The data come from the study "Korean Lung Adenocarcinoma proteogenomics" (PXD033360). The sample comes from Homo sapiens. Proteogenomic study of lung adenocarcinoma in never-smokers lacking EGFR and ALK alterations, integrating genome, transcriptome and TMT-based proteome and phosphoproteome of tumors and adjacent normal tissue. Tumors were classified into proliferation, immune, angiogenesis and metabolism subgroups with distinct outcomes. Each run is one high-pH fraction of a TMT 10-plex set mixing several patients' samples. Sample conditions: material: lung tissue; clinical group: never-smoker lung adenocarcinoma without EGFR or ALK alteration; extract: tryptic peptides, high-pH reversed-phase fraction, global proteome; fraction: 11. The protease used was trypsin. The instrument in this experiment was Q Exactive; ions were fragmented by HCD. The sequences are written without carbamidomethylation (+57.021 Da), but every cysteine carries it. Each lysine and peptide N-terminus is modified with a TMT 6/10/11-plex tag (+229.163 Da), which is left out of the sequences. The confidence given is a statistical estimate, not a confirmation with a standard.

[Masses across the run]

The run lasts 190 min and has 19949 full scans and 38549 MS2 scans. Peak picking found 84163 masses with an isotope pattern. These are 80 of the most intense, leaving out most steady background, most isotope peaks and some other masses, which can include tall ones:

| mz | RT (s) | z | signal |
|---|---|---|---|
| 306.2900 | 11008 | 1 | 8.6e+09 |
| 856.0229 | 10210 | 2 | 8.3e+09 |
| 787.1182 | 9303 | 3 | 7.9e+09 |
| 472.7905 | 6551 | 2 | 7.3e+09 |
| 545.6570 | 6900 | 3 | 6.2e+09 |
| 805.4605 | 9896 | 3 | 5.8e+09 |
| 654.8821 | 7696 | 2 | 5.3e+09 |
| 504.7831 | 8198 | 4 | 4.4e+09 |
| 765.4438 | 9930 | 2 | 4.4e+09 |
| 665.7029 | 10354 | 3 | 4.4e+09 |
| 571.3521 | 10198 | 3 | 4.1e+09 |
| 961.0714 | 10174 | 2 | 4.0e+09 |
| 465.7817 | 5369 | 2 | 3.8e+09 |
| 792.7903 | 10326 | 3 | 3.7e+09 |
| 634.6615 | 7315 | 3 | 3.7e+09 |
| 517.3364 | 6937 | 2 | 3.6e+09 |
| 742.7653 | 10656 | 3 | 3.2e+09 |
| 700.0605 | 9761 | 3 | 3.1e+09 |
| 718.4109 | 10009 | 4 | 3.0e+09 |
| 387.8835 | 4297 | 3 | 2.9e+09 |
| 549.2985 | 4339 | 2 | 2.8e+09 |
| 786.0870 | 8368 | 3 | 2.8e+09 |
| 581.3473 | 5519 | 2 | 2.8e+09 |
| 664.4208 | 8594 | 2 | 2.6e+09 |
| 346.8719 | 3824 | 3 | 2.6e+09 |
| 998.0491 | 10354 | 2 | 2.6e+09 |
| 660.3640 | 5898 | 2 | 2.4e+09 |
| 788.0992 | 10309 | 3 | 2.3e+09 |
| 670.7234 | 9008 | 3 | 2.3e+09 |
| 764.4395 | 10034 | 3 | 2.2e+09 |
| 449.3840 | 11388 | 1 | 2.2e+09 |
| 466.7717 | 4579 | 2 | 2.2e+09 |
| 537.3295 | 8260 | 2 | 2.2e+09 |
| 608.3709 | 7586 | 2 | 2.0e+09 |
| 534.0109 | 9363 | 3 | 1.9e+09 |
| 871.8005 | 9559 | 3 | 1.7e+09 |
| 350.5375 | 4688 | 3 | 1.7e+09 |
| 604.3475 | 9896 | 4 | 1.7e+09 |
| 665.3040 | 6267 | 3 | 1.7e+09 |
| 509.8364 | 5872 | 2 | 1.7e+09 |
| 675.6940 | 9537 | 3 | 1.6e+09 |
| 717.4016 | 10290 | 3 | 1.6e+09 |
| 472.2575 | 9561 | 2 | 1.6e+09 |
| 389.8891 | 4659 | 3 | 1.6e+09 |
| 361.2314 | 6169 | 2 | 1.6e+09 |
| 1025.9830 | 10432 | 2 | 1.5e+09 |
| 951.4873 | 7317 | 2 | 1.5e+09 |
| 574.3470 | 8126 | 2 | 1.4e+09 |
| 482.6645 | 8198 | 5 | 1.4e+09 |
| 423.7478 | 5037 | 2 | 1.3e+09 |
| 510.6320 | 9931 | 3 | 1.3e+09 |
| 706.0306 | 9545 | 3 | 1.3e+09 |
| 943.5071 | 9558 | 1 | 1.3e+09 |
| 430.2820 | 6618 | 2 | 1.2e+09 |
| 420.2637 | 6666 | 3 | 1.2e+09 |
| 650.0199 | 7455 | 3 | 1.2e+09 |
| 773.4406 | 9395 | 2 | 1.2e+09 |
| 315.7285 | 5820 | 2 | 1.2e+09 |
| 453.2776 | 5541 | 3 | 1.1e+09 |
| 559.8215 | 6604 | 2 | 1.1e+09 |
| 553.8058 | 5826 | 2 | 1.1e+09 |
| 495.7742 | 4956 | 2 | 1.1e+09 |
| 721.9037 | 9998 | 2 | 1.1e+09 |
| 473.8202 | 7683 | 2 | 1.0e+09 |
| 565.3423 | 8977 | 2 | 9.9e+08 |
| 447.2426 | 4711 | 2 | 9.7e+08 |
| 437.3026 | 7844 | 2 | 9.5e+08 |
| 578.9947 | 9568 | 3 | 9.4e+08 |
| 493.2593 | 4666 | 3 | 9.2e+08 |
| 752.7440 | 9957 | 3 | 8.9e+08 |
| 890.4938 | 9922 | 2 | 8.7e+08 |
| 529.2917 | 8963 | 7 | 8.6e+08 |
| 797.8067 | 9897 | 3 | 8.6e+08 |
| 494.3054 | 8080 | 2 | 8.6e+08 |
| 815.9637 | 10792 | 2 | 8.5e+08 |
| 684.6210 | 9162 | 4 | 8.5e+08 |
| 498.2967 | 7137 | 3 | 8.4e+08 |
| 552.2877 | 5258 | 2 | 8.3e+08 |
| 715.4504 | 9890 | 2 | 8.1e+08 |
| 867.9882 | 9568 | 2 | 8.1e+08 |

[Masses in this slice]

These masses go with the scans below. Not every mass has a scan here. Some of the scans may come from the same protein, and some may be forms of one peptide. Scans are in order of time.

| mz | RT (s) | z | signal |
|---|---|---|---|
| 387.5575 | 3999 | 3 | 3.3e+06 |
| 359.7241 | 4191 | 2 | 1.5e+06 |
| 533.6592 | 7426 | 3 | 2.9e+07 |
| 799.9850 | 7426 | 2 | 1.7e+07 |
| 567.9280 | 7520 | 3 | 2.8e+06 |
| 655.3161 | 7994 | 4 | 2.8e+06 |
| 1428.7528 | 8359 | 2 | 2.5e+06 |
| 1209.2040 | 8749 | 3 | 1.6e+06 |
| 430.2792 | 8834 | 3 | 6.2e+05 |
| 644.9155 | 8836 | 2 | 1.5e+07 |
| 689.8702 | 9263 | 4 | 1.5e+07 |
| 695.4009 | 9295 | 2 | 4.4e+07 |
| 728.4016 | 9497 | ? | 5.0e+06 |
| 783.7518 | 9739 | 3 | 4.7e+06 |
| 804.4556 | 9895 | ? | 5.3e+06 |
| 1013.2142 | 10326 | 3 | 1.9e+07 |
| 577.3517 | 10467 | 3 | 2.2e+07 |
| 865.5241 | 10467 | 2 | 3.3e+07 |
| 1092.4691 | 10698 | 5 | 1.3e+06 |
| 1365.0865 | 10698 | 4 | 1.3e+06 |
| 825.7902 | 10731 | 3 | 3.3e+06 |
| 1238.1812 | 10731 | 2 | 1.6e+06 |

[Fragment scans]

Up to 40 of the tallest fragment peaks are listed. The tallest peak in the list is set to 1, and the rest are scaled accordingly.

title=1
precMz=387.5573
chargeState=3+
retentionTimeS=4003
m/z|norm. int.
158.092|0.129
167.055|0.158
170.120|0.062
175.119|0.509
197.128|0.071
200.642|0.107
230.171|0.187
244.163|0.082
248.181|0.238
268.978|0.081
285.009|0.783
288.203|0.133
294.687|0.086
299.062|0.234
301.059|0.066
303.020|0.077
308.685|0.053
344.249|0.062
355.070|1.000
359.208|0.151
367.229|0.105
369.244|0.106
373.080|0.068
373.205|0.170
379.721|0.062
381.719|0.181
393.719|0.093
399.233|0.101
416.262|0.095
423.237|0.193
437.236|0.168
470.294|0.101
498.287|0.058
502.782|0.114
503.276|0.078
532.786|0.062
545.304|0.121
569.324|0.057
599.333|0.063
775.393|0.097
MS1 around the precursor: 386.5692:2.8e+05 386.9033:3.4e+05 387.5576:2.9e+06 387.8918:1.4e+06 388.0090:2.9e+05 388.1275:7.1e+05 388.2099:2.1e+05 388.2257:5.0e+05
Peaks accounted for: y1 +R 175.119 | y2 +L 288.203 | y3 +Q 416.262 | y4 +E 545.304 | y6 +TE 775.393 | b2^2 +RT 244.163 | b3^2 +E 308.685 | b4^2 +E 373.205 | b5^2 +Q 437.236 | y1-NH3 158.092 | y3-NH3 399.233 | b2-NH3 470.294 | b3-NH3 599.333 | intact tag 230.171
Proposed peptide: RTEEQLR, near certain
From: Tumor necrosis factor alpha-induced protein 3 (TNFAIP3, P21580)

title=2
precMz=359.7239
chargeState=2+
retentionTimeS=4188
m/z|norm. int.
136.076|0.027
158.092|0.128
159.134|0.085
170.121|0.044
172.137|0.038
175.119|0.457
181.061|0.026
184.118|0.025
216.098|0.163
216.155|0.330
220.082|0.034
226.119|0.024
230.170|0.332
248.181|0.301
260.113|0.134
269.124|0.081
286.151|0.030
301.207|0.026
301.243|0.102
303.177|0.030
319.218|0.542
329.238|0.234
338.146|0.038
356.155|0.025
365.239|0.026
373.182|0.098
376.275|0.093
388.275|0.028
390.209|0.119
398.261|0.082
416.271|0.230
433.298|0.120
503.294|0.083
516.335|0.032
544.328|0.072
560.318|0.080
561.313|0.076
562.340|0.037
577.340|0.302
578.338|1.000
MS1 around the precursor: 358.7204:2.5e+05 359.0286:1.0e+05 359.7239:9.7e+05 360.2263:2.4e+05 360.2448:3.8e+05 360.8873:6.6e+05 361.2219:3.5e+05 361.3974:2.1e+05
Peaks accounted for: no ion series assigned
Proposed peptide: no peptide assigned

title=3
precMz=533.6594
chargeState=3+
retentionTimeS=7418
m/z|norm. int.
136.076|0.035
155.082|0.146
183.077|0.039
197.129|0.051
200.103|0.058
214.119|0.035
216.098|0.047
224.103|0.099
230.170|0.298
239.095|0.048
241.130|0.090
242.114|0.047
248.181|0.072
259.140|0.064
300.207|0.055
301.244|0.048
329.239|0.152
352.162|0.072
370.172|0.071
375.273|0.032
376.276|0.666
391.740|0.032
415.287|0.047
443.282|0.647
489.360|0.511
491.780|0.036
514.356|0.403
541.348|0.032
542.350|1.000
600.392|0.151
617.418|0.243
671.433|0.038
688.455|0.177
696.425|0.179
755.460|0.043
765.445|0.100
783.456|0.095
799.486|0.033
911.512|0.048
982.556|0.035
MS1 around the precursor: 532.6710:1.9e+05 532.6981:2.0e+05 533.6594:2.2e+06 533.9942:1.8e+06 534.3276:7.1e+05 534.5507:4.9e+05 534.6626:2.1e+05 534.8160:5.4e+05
Peaks accounted for: y1 +K 376.276 | y2 +L 489.360 | y3 +Q 617.418 | y4 +A 688.455 | b1 +V 329.239 | b2 +N 443.282 | b3 +V 542.350 | b5 +PG 696.425 | b6 +S 783.456 | b7 +Q 911.512 | b8 +A 982.556 | y3-NH3 600.392 | y4-NH3 671.433 | y5-NH3 799.486 | b6-H2O 765.445 | a1 301.244 | a2 415.287 | a3 514.356 | a6 755.460 | internal PG 155.082 | internal VP 197.129 | internal QA 200.103 | internal NV 214.119 | internal SQ 216.098 | internal PGS-H2O 224.103 | internal PGS 242.114 | internal PGSQ 370.172 | intact tag 230.170
Proposed peptide: VNVPGSQAQLK, near certain
From: Nucleobindin-1 (NUCB1, Q02818)

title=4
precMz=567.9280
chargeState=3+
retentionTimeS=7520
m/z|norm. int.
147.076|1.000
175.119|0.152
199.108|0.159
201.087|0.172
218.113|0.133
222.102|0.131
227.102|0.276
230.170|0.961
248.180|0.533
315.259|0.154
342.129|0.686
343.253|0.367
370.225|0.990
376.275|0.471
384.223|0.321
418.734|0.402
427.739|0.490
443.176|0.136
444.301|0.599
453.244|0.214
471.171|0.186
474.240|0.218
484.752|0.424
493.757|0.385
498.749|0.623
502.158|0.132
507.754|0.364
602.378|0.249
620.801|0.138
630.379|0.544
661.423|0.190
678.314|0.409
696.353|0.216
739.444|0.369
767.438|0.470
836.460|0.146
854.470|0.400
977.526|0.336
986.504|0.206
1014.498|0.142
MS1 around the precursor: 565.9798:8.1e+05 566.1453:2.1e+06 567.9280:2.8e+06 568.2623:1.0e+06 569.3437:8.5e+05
Peaks accounted for: y1 +Q 147.076 | y2 +A 218.113 | b1 +L 343.253 | b2 +T 444.301 | b3 +W 630.379 | b4 +H 767.438 | b4^2 384.223 | b5 +S 854.470 | b5^2 427.739 | b6 +C 1014.498 | b6^2 507.754 | b8^2 +PE 620.801 | b9^2 +D 678.314 | y2-NH3 201.087 | b5-H2O 836.460 | b5-H2O^2 418.734 | b6-H2O^2 498.749 | a1 315.259 | a4 739.444 | a6 986.504 | internal PE-CO 199.108 | internal PE 227.102 | internal PED 342.129 | internal PEDE 471.171 | internal CPED 502.158 | intact tag 230.170
Proposed peptide: LTWHSCPEDEAQ, near certain
From: Chromobox protein homolog 3 (CBX3, Q13185)

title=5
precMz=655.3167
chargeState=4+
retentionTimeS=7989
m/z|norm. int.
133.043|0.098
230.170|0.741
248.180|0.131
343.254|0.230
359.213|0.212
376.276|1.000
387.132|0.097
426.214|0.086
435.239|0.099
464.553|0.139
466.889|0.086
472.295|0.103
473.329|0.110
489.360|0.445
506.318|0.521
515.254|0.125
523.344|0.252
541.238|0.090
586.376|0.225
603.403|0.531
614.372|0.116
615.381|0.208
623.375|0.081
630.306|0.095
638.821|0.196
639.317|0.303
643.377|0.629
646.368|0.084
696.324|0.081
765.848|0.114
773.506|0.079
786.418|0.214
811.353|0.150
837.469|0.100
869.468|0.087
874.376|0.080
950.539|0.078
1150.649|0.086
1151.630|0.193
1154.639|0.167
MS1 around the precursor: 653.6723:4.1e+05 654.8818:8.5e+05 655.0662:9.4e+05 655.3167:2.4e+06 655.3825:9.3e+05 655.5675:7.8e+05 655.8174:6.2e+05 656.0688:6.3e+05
Peaks accounted for: y1 +K 376.276 | y2 +L 489.360 | y3 +N 603.403 | y5 +GL 773.506 | b1 +L 343.254 | b2 +Y 506.318 | b3 +H 643.377 | b5 +PE 869.468 | b5^2 435.239 | b6^2 +C 515.254 | y3-NH3 586.376 | y9-H2O^2 639.317 | a3 615.381 | internal PEC 387.132 | imm C(cam) 133.043 | intact tag 230.170
Proposed peptide: LYHPECFM[Oxidation]CSDCGLNLK, very likely
From: PDZ and LIM domain protein 4 (PDLIM4, P50479)

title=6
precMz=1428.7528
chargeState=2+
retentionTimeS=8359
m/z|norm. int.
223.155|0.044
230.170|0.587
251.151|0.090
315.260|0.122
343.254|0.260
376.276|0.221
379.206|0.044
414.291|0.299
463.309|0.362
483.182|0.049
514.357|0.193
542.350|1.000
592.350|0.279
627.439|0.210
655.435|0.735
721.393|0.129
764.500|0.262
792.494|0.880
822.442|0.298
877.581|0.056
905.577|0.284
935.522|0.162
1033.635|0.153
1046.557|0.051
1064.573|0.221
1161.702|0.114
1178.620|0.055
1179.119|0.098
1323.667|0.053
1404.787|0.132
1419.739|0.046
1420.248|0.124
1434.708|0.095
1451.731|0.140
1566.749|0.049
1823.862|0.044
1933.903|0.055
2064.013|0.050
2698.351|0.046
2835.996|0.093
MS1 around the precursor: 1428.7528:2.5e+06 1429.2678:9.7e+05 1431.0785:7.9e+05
Peaks accounted for: y1 +K 376.276 | y2 +S 463.309 | y3 +E 592.350 | y4 +E 721.393 | y5 +T 822.442 | y6 +I 935.522 | y7 +E 1064.573 | y9 +CV 1323.667 | y10 +Q 1451.731 | y11 +D 1566.749 | y15 2064.013 | b1 +L 343.254 | b2 +A 414.291 | b3 +Q 542.350 | b4 +I 655.435 | b5 +H 792.494 | b6 +I 905.577 | b7 +Q 1033.635 | b8 +Q 1161.702 | b10 +QD 1404.787 | y7-H2O 1046.557 | y10-NH3 1434.708 | y14-NH3 1933.903 | a1 315.260 | a3 514.357 | a4 627.439 | a5 764.500 | a6 877.581 | precursor-NH3^2 1419.739 | internal IH-CO 223.155 | internal IH 251.151 | internal QIH 379.206 | intact tag 230.170 | precursor-NH3^2 iso1 1420.248
Proposed peptide: LAQIHIQQQDQCVEITEESK isolated at M+1, near certain
From: Dynactin subunit 3 (DCTN3, O75935)

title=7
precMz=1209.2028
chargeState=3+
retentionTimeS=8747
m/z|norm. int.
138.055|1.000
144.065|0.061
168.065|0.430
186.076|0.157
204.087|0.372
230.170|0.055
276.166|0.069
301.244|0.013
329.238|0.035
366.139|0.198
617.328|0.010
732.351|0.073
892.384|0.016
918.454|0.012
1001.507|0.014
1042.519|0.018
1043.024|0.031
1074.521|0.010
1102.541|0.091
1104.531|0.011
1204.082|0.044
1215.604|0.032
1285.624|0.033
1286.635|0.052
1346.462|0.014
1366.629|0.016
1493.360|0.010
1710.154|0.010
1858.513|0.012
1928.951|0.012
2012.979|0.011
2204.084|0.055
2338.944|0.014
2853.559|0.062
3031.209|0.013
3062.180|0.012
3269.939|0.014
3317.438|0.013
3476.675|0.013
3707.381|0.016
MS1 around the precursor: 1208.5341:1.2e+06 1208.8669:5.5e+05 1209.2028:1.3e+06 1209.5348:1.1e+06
Peaks accounted for: y2 +TR 276.166 | b1 +V 329.238 | b3 +CQ 617.328 | b4 +D 732.351 | b5 +C 892.384 | b8 +PLL 1215.604 | b9 +A 1286.635 | a1 301.244 | ox HexNAc fragment 138.055 | ox HexNAc fragment 144.065 | ox HexNAc-2H2O 168.065 | ox HexNAc-H2O 186.076 | ox HexNAc 204.087 | ox HexHexNAc 366.139 | Y2^2 1204.082 | Y1 2204.084 | intact tag 230.170
Proposed peptide: VCQDCPLLAPLN[Glycan:HexNAc4Hex5]DTR isolated at M+2, very likely
From: Alpha-2-HS-glycoprotein (AHSG, P02765)

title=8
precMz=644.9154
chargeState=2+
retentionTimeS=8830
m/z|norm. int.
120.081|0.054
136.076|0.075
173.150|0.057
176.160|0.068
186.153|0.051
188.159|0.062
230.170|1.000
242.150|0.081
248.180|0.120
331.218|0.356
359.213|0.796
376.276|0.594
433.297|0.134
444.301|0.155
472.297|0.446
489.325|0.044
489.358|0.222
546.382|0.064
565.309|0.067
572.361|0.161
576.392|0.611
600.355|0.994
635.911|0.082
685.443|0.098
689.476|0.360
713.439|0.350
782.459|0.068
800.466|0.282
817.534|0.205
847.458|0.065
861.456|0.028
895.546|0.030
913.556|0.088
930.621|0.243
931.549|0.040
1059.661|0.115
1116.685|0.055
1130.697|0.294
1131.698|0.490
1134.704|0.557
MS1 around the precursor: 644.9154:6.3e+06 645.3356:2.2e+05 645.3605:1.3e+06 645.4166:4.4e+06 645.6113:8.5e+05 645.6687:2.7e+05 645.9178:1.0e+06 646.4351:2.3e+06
Peaks accounted for: y1 +K 376.276 | y2 +L 489.358 | y3 +S 576.392 | y4 +I 689.476 | y5 +Q 817.534 | y6 +L 930.621 | b1 +E 359.213 | b2 +L 472.297 | b3 +Q 600.355 | b4 +I 713.439 | b5 +S 800.466 | b6 +L 913.556 | b5-H2O 782.459 | b6-H2O 895.546 | a1 331.218 | a2 444.301 | a3 572.361 | a4 685.443 | precursor-H2O^2 635.911 | internal LQ 242.150 | intact tag 230.170
Proposed peptide: ELQISLK, near certain
From: Large ribosomal subunit protein uL1 (RPL10A, P62906) (or a close relative)

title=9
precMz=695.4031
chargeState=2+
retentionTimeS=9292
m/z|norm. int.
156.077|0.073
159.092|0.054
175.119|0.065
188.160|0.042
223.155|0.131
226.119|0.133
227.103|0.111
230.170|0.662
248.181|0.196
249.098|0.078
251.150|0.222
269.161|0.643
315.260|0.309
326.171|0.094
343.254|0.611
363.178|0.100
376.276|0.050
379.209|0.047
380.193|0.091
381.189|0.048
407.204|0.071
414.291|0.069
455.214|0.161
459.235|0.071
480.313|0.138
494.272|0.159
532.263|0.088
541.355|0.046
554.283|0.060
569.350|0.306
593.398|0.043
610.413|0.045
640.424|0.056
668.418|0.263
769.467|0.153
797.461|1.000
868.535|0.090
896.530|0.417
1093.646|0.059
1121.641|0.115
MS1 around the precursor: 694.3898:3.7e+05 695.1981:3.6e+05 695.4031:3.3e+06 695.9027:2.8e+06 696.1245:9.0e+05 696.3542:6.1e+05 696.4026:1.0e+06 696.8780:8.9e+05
Peaks accounted for: y2 +HL 269.161 | y4 +PQ 494.272 | b1 +L 343.254 | b3 +PE 569.350 | b4 +V 668.418 | b5 +E 797.461 | b6 +V 896.530 | b8 +PQ 1121.641 | y2-H2O 251.150 | y3-H2O 379.209 | y3-NH3 380.193 | a1 315.260 | a3 541.355 | a4 640.424 | a5 769.467 | a6 868.535 | a8 1093.646 | internal PQ 226.119 | internal PE 227.103 | internal PEV 326.171 | internal PQH 363.178 | internal PEVE 455.214 | internal PEVEV 554.283 | intact tag 230.170
Proposed peptide: LPEVEVPQHL, near certain
From: Nucleobindin-1 (NUCB1, Q02818)

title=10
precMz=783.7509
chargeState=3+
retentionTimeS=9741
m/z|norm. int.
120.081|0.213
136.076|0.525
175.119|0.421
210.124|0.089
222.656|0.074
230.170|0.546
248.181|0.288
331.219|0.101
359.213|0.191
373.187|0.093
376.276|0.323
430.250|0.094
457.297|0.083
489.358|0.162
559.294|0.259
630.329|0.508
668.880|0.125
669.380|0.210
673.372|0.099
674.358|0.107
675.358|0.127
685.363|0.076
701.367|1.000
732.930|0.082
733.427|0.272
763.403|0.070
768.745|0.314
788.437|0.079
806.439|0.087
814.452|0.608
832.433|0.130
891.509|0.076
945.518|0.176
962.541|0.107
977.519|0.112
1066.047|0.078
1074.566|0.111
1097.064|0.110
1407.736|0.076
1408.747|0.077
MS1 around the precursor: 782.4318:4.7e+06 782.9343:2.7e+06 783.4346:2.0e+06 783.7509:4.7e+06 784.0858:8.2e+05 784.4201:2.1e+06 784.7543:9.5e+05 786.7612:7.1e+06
Peaks accounted for: y1 +R 175.119 | y2 +R 331.219 | y3^2 +L 222.656 | y7 962.541 | b1 +E 359.213 | b2 +A 430.250 | b3 +E 559.294 | b4 +A 630.329 | b5 +A 701.367 | y5-NH3 685.363 | y6-NH3 832.433 | y7-NH3 945.518 | y8-NH3 1074.566 | a5 673.372 | imm F 120.081 | imm Y 136.076 | intact tag 230.170
Proposed peptide: EAEAAVYHRQ[Deamidated]LFEELRR isolated at M+2, very likely
From: Pyruvate kinase PKLR (PKLR, P30613)

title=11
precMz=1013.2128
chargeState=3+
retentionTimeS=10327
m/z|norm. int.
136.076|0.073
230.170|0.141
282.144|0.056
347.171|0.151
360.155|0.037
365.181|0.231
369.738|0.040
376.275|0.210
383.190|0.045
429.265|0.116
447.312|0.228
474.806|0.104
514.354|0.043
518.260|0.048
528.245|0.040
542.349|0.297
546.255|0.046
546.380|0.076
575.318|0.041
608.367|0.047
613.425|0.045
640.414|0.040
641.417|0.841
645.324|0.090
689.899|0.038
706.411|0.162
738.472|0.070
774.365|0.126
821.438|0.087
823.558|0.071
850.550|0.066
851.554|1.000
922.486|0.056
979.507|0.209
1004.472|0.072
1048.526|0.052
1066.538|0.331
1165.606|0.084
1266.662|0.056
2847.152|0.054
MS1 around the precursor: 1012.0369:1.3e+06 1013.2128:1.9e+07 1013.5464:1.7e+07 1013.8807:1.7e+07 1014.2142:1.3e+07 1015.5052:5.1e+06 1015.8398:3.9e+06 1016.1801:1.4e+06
Peaks accounted for: y1 +K 376.275 | y2 +A 447.312 | y3 +V 546.380 | y4 +C 706.411 | y5 +D 821.438 | y6 +T 922.486 | y7 +G 979.507 | y8 +S 1066.538 | y9 +V 1165.606 | y10 +T 1266.662 | b2 +AQ 429.265 | b3 +L 542.349 | b4 +V 641.417 | b5 +P 738.472 | b6 +L 851.554 | y8-H2O 1048.526 | a3 514.354 | a4 613.425 | a6 823.558 | internal PPS 282.144 | internal PPST 383.190 | internal PPSTY 546.255 | internal PPSTYV 645.324 | imm Y 136.076 | intact tag 230.170
Proposed peptide: AQLVPLPPSTYVEFTVSGTDCVAK, near certain
From: Alpha-2-HS-glycoprotein (AHSG, P02765)

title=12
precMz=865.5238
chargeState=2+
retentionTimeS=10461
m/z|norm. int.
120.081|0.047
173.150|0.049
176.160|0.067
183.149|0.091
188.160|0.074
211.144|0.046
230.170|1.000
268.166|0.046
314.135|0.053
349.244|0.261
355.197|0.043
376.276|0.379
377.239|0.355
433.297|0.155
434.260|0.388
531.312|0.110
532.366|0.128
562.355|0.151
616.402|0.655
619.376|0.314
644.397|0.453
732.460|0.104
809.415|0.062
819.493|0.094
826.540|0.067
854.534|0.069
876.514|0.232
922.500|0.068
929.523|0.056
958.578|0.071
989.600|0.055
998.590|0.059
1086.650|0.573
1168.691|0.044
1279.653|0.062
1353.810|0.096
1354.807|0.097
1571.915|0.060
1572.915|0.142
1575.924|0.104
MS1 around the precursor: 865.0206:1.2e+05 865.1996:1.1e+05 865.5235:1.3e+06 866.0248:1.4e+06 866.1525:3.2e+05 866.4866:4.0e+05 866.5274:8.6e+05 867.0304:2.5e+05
Peaks accounted for: y1 +K 376.276 | y2 +W 562.355 | y3 +G 619.376 | y4 +L 732.460 | y5 +S 819.493 | y6 +G 876.514 | y7 +L 989.600 | y8 +P 1086.650 | y11 +GPI 1353.810 | b1 +F 377.239 | b2 +G 434.260 | b3 +P 531.312 | b4 +I 644.397 | b6 +PL 854.534 | b8 +GS 998.590 | b10 +LG 1168.691 | a1 349.244 | a4 616.402 | a6 826.540 | internal PI-CO 183.149 | internal PI 211.144 | internal GPI 268.166 | internal PLGS 355.197 | imm F 120.081 | intact tag 230.170 | y11 iso1 1354.807
Proposed peptide: FGPIPLGSLGWK, near certain
From: NADH dehydrogenase [ubiquinone] 1 alpha subcomplex subunit 9, mitochondrial (NDUFA9, Q16795)

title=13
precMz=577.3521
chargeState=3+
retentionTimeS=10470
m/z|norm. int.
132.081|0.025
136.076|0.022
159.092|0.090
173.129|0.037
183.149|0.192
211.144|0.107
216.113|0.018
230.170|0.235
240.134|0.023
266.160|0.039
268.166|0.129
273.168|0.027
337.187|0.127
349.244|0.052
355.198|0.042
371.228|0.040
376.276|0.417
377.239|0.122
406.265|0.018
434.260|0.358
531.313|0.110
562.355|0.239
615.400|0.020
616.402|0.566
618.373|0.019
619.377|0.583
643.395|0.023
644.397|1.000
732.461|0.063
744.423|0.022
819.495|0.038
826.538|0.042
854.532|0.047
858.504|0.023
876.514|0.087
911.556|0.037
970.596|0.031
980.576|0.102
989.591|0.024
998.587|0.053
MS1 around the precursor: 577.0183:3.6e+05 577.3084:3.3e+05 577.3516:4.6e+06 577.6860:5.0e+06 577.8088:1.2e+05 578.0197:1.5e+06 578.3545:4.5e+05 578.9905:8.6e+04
Same neutral mass as scan 12, at another charge and at about the same time. Shared peaks include that scan's b8, y1, y2, y3, y4, y5, y6 and y7.
Peaks accounted for: y1 +K 376.276 | y2 +W 562.355 | y3 +G 619.377 | y4 +L 732.461 | y5 +S 819.495 | y6 +G 876.514 | y7 +L 989.591 | b1 +F 377.239 | b2 +G 434.260 | b3 +P 531.313 | b4 +I 644.397 | b6 +PL 854.532 | b7 +G 911.556 | b8 +S 998.587 | y2-NH3^2 273.168 | y6-H2O 858.504 | b8-H2O 980.576 | a1 349.244 | a2 406.265 | a4 616.402 | a6 826.538 | a8 970.596 | internal PI-CO 183.149 | internal PI 211.144 | internal GPI 268.166 | internal PLGS 355.198 | internal LGSL 371.228 | imm W 159.092 | intact tag 230.170
Proposed peptide: FGPIPLGSLGWK, near certain
From: NADH dehydrogenase [ubiquinone] 1 alpha subcomplex subunit 9, mitochondrial (NDUFA9, Q16795)

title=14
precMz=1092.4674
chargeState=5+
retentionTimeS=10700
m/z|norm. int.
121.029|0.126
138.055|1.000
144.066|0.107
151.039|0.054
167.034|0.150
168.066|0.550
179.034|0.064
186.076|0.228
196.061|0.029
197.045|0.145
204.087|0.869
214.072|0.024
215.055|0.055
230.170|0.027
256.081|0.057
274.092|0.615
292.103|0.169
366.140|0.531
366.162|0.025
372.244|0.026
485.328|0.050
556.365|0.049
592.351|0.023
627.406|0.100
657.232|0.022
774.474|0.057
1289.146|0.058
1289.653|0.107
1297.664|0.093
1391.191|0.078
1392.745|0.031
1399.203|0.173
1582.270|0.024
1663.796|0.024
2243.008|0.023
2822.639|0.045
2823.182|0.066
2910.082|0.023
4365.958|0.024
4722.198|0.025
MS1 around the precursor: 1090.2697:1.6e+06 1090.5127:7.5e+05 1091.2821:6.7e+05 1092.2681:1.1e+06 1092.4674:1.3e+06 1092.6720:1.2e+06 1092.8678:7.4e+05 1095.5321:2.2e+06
Peaks accounted for: no ion series assigned
Proposed peptide: no confident match

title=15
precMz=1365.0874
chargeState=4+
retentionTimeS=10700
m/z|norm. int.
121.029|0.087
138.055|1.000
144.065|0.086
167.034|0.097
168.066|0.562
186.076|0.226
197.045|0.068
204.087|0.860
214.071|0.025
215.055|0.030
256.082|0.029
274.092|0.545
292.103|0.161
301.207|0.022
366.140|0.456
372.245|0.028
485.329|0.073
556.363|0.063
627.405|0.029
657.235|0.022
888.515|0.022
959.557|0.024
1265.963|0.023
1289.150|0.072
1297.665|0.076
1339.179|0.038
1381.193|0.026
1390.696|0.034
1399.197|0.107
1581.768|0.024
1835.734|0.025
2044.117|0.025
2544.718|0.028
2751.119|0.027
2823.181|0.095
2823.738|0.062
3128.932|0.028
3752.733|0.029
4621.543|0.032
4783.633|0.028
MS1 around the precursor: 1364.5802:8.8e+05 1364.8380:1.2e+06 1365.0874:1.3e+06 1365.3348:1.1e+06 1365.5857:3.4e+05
Peaks accounted for: b1 +A 301.207 | b2 +A 372.245 | b3 +L 485.329 | b4 +A 556.363 | b5 +A 627.405 | b7 +FN 888.515 | b8 +A 959.557 | ox HexNAc fragment 138.055 | ox HexNAc fragment 144.065 | ox HexNAc-2H2O 168.066 | ox HexNAc-H2O 186.076 | ox HexNAc 204.087 | ox NeuAc-H2O 274.092 | ox NeuAc 292.103 | ox HexHexNAc 366.140 | ox HexHexNAcNeuAc 657.235 | Y1^2 1399.197 | Y3^2 1581.768
Proposed peptide: AALAAFNAQNN[Glycan:HexNAc5Hex6NeuAc3]GSNFQLEEISR isolated at M+2, very likely
From: Alpha-2-HS-glycoprotein (AHSG, P02765)

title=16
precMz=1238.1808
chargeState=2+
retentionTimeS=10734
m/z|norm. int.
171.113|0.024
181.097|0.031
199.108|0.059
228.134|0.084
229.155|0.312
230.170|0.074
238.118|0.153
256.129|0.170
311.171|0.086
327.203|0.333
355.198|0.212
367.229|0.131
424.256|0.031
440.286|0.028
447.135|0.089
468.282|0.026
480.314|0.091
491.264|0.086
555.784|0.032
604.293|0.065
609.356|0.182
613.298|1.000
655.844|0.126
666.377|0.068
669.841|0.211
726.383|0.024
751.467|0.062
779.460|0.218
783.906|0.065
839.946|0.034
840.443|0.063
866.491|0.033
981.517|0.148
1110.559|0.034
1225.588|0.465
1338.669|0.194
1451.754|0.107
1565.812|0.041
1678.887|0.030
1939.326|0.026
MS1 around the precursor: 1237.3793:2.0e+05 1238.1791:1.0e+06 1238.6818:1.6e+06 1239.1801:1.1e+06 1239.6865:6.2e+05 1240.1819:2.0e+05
Peaks accounted for: y2 +PI 229.155 | b1 +H 367.229 | b2 +L 480.314 | b3 +E 609.356 | b4 +G 666.377 | b5 +I 779.460 | b6 +S 866.491 | b7 +D 981.517 | b8 +E 1110.559 | b9 +D 1225.588 | b10 +I 1338.669 | b10^2 669.841 | b11 +I 1451.754 | b11^2 726.383 | b12 +N 1565.812 | b13 +I 1678.887 | b13^2 839.946 | y5-H2O 468.282 | a5 751.467 | internal GI 171.113 | internal PT-H2O 181.097 | internal PT 199.108 | internal IN 228.134 | internal PTG-H2O 238.118 | internal PTG 256.129 | internal PTGV 355.198 | internal SDED 447.135 | intact tag 230.170 | b13^2 iso1 840.443
Proposed peptide: HLEGISDEDIINITLPTGVPI, near certain
From: Bisphosphoglycerate mutase (BPGM, P07738)

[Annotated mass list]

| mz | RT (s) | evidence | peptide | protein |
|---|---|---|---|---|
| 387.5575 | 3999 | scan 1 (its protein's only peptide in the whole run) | RTEEQLR | TNFAIP3 (rests on one peptide) |
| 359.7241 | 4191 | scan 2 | unknown | - |
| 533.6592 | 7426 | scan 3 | VNVPGSQAQLK | NUCB1 |
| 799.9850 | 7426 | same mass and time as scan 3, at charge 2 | VNVPGSQAQLK | NUCB1 |
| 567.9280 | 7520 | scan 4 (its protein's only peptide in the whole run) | LTWHSCPEDEAQ | CBX3 (rests on one peptide) |
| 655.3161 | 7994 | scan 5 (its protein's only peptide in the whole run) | LYHPECFM[Oxidation]CSDCGLNLK | PDLIM4 (rests on one peptide) |
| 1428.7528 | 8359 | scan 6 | LAQIHIQQQDQCVEITEESK isolated at M+1 | DCTN3 |
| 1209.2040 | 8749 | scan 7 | VCQDCPLLAPLN[Glycan:HexNAc4Hex5]DTR isolated at M+2 | AHSG |
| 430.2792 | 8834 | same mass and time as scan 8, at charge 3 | ELQISLK | RPL10A (or a close relative) |
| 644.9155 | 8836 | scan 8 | ELQISLK | RPL10A (or a close relative) |
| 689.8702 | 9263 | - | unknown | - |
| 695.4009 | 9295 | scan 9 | LPEVEVPQHL | NUCB1 |
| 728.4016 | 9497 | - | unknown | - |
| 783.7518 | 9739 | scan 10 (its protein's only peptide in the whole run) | EAEAAVYHRQ[Deamidated]LFEELRR isolated at M+2 | PKLR (rests on one peptide) |
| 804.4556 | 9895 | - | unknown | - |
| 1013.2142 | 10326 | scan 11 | AQLVPLPPSTYVEFTVSGTDCVAK | AHSG |
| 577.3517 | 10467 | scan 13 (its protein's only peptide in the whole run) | FGPIPLGSLGWK | NDUFA9 (rests on one peptide) |
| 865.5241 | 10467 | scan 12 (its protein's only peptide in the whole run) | FGPIPLGSLGWK | NDUFA9 (rests on one peptide) |
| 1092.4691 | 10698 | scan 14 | unknown | - |
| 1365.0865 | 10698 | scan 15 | AALAAFNAQNN[Glycan:HexNAc5Hex6NeuAc3]GSNFQLEEISR isolated at M+2 | AHSG |
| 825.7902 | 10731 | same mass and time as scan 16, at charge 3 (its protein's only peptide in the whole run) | HLEGISDEDIINITLPTGVPI | BPGM (rests on one peptide) |
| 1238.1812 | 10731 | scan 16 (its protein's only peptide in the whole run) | HLEGISDEDIINITLPTGVPI | BPGM (rests on one peptide) |

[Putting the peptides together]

- Scans 3 and 9: 2 peptides of Nucleobindin-1 (NUCB1, Q02818). These scans cover residues 219-229 and 452-461 of its 461 residues.
- Scans 7, 11 and 15: 3 peptides of Alpha-2-HS-glycoprotein (AHSG, P02765). These scans cover residues 145-159 and 166-211 of its 367 residues.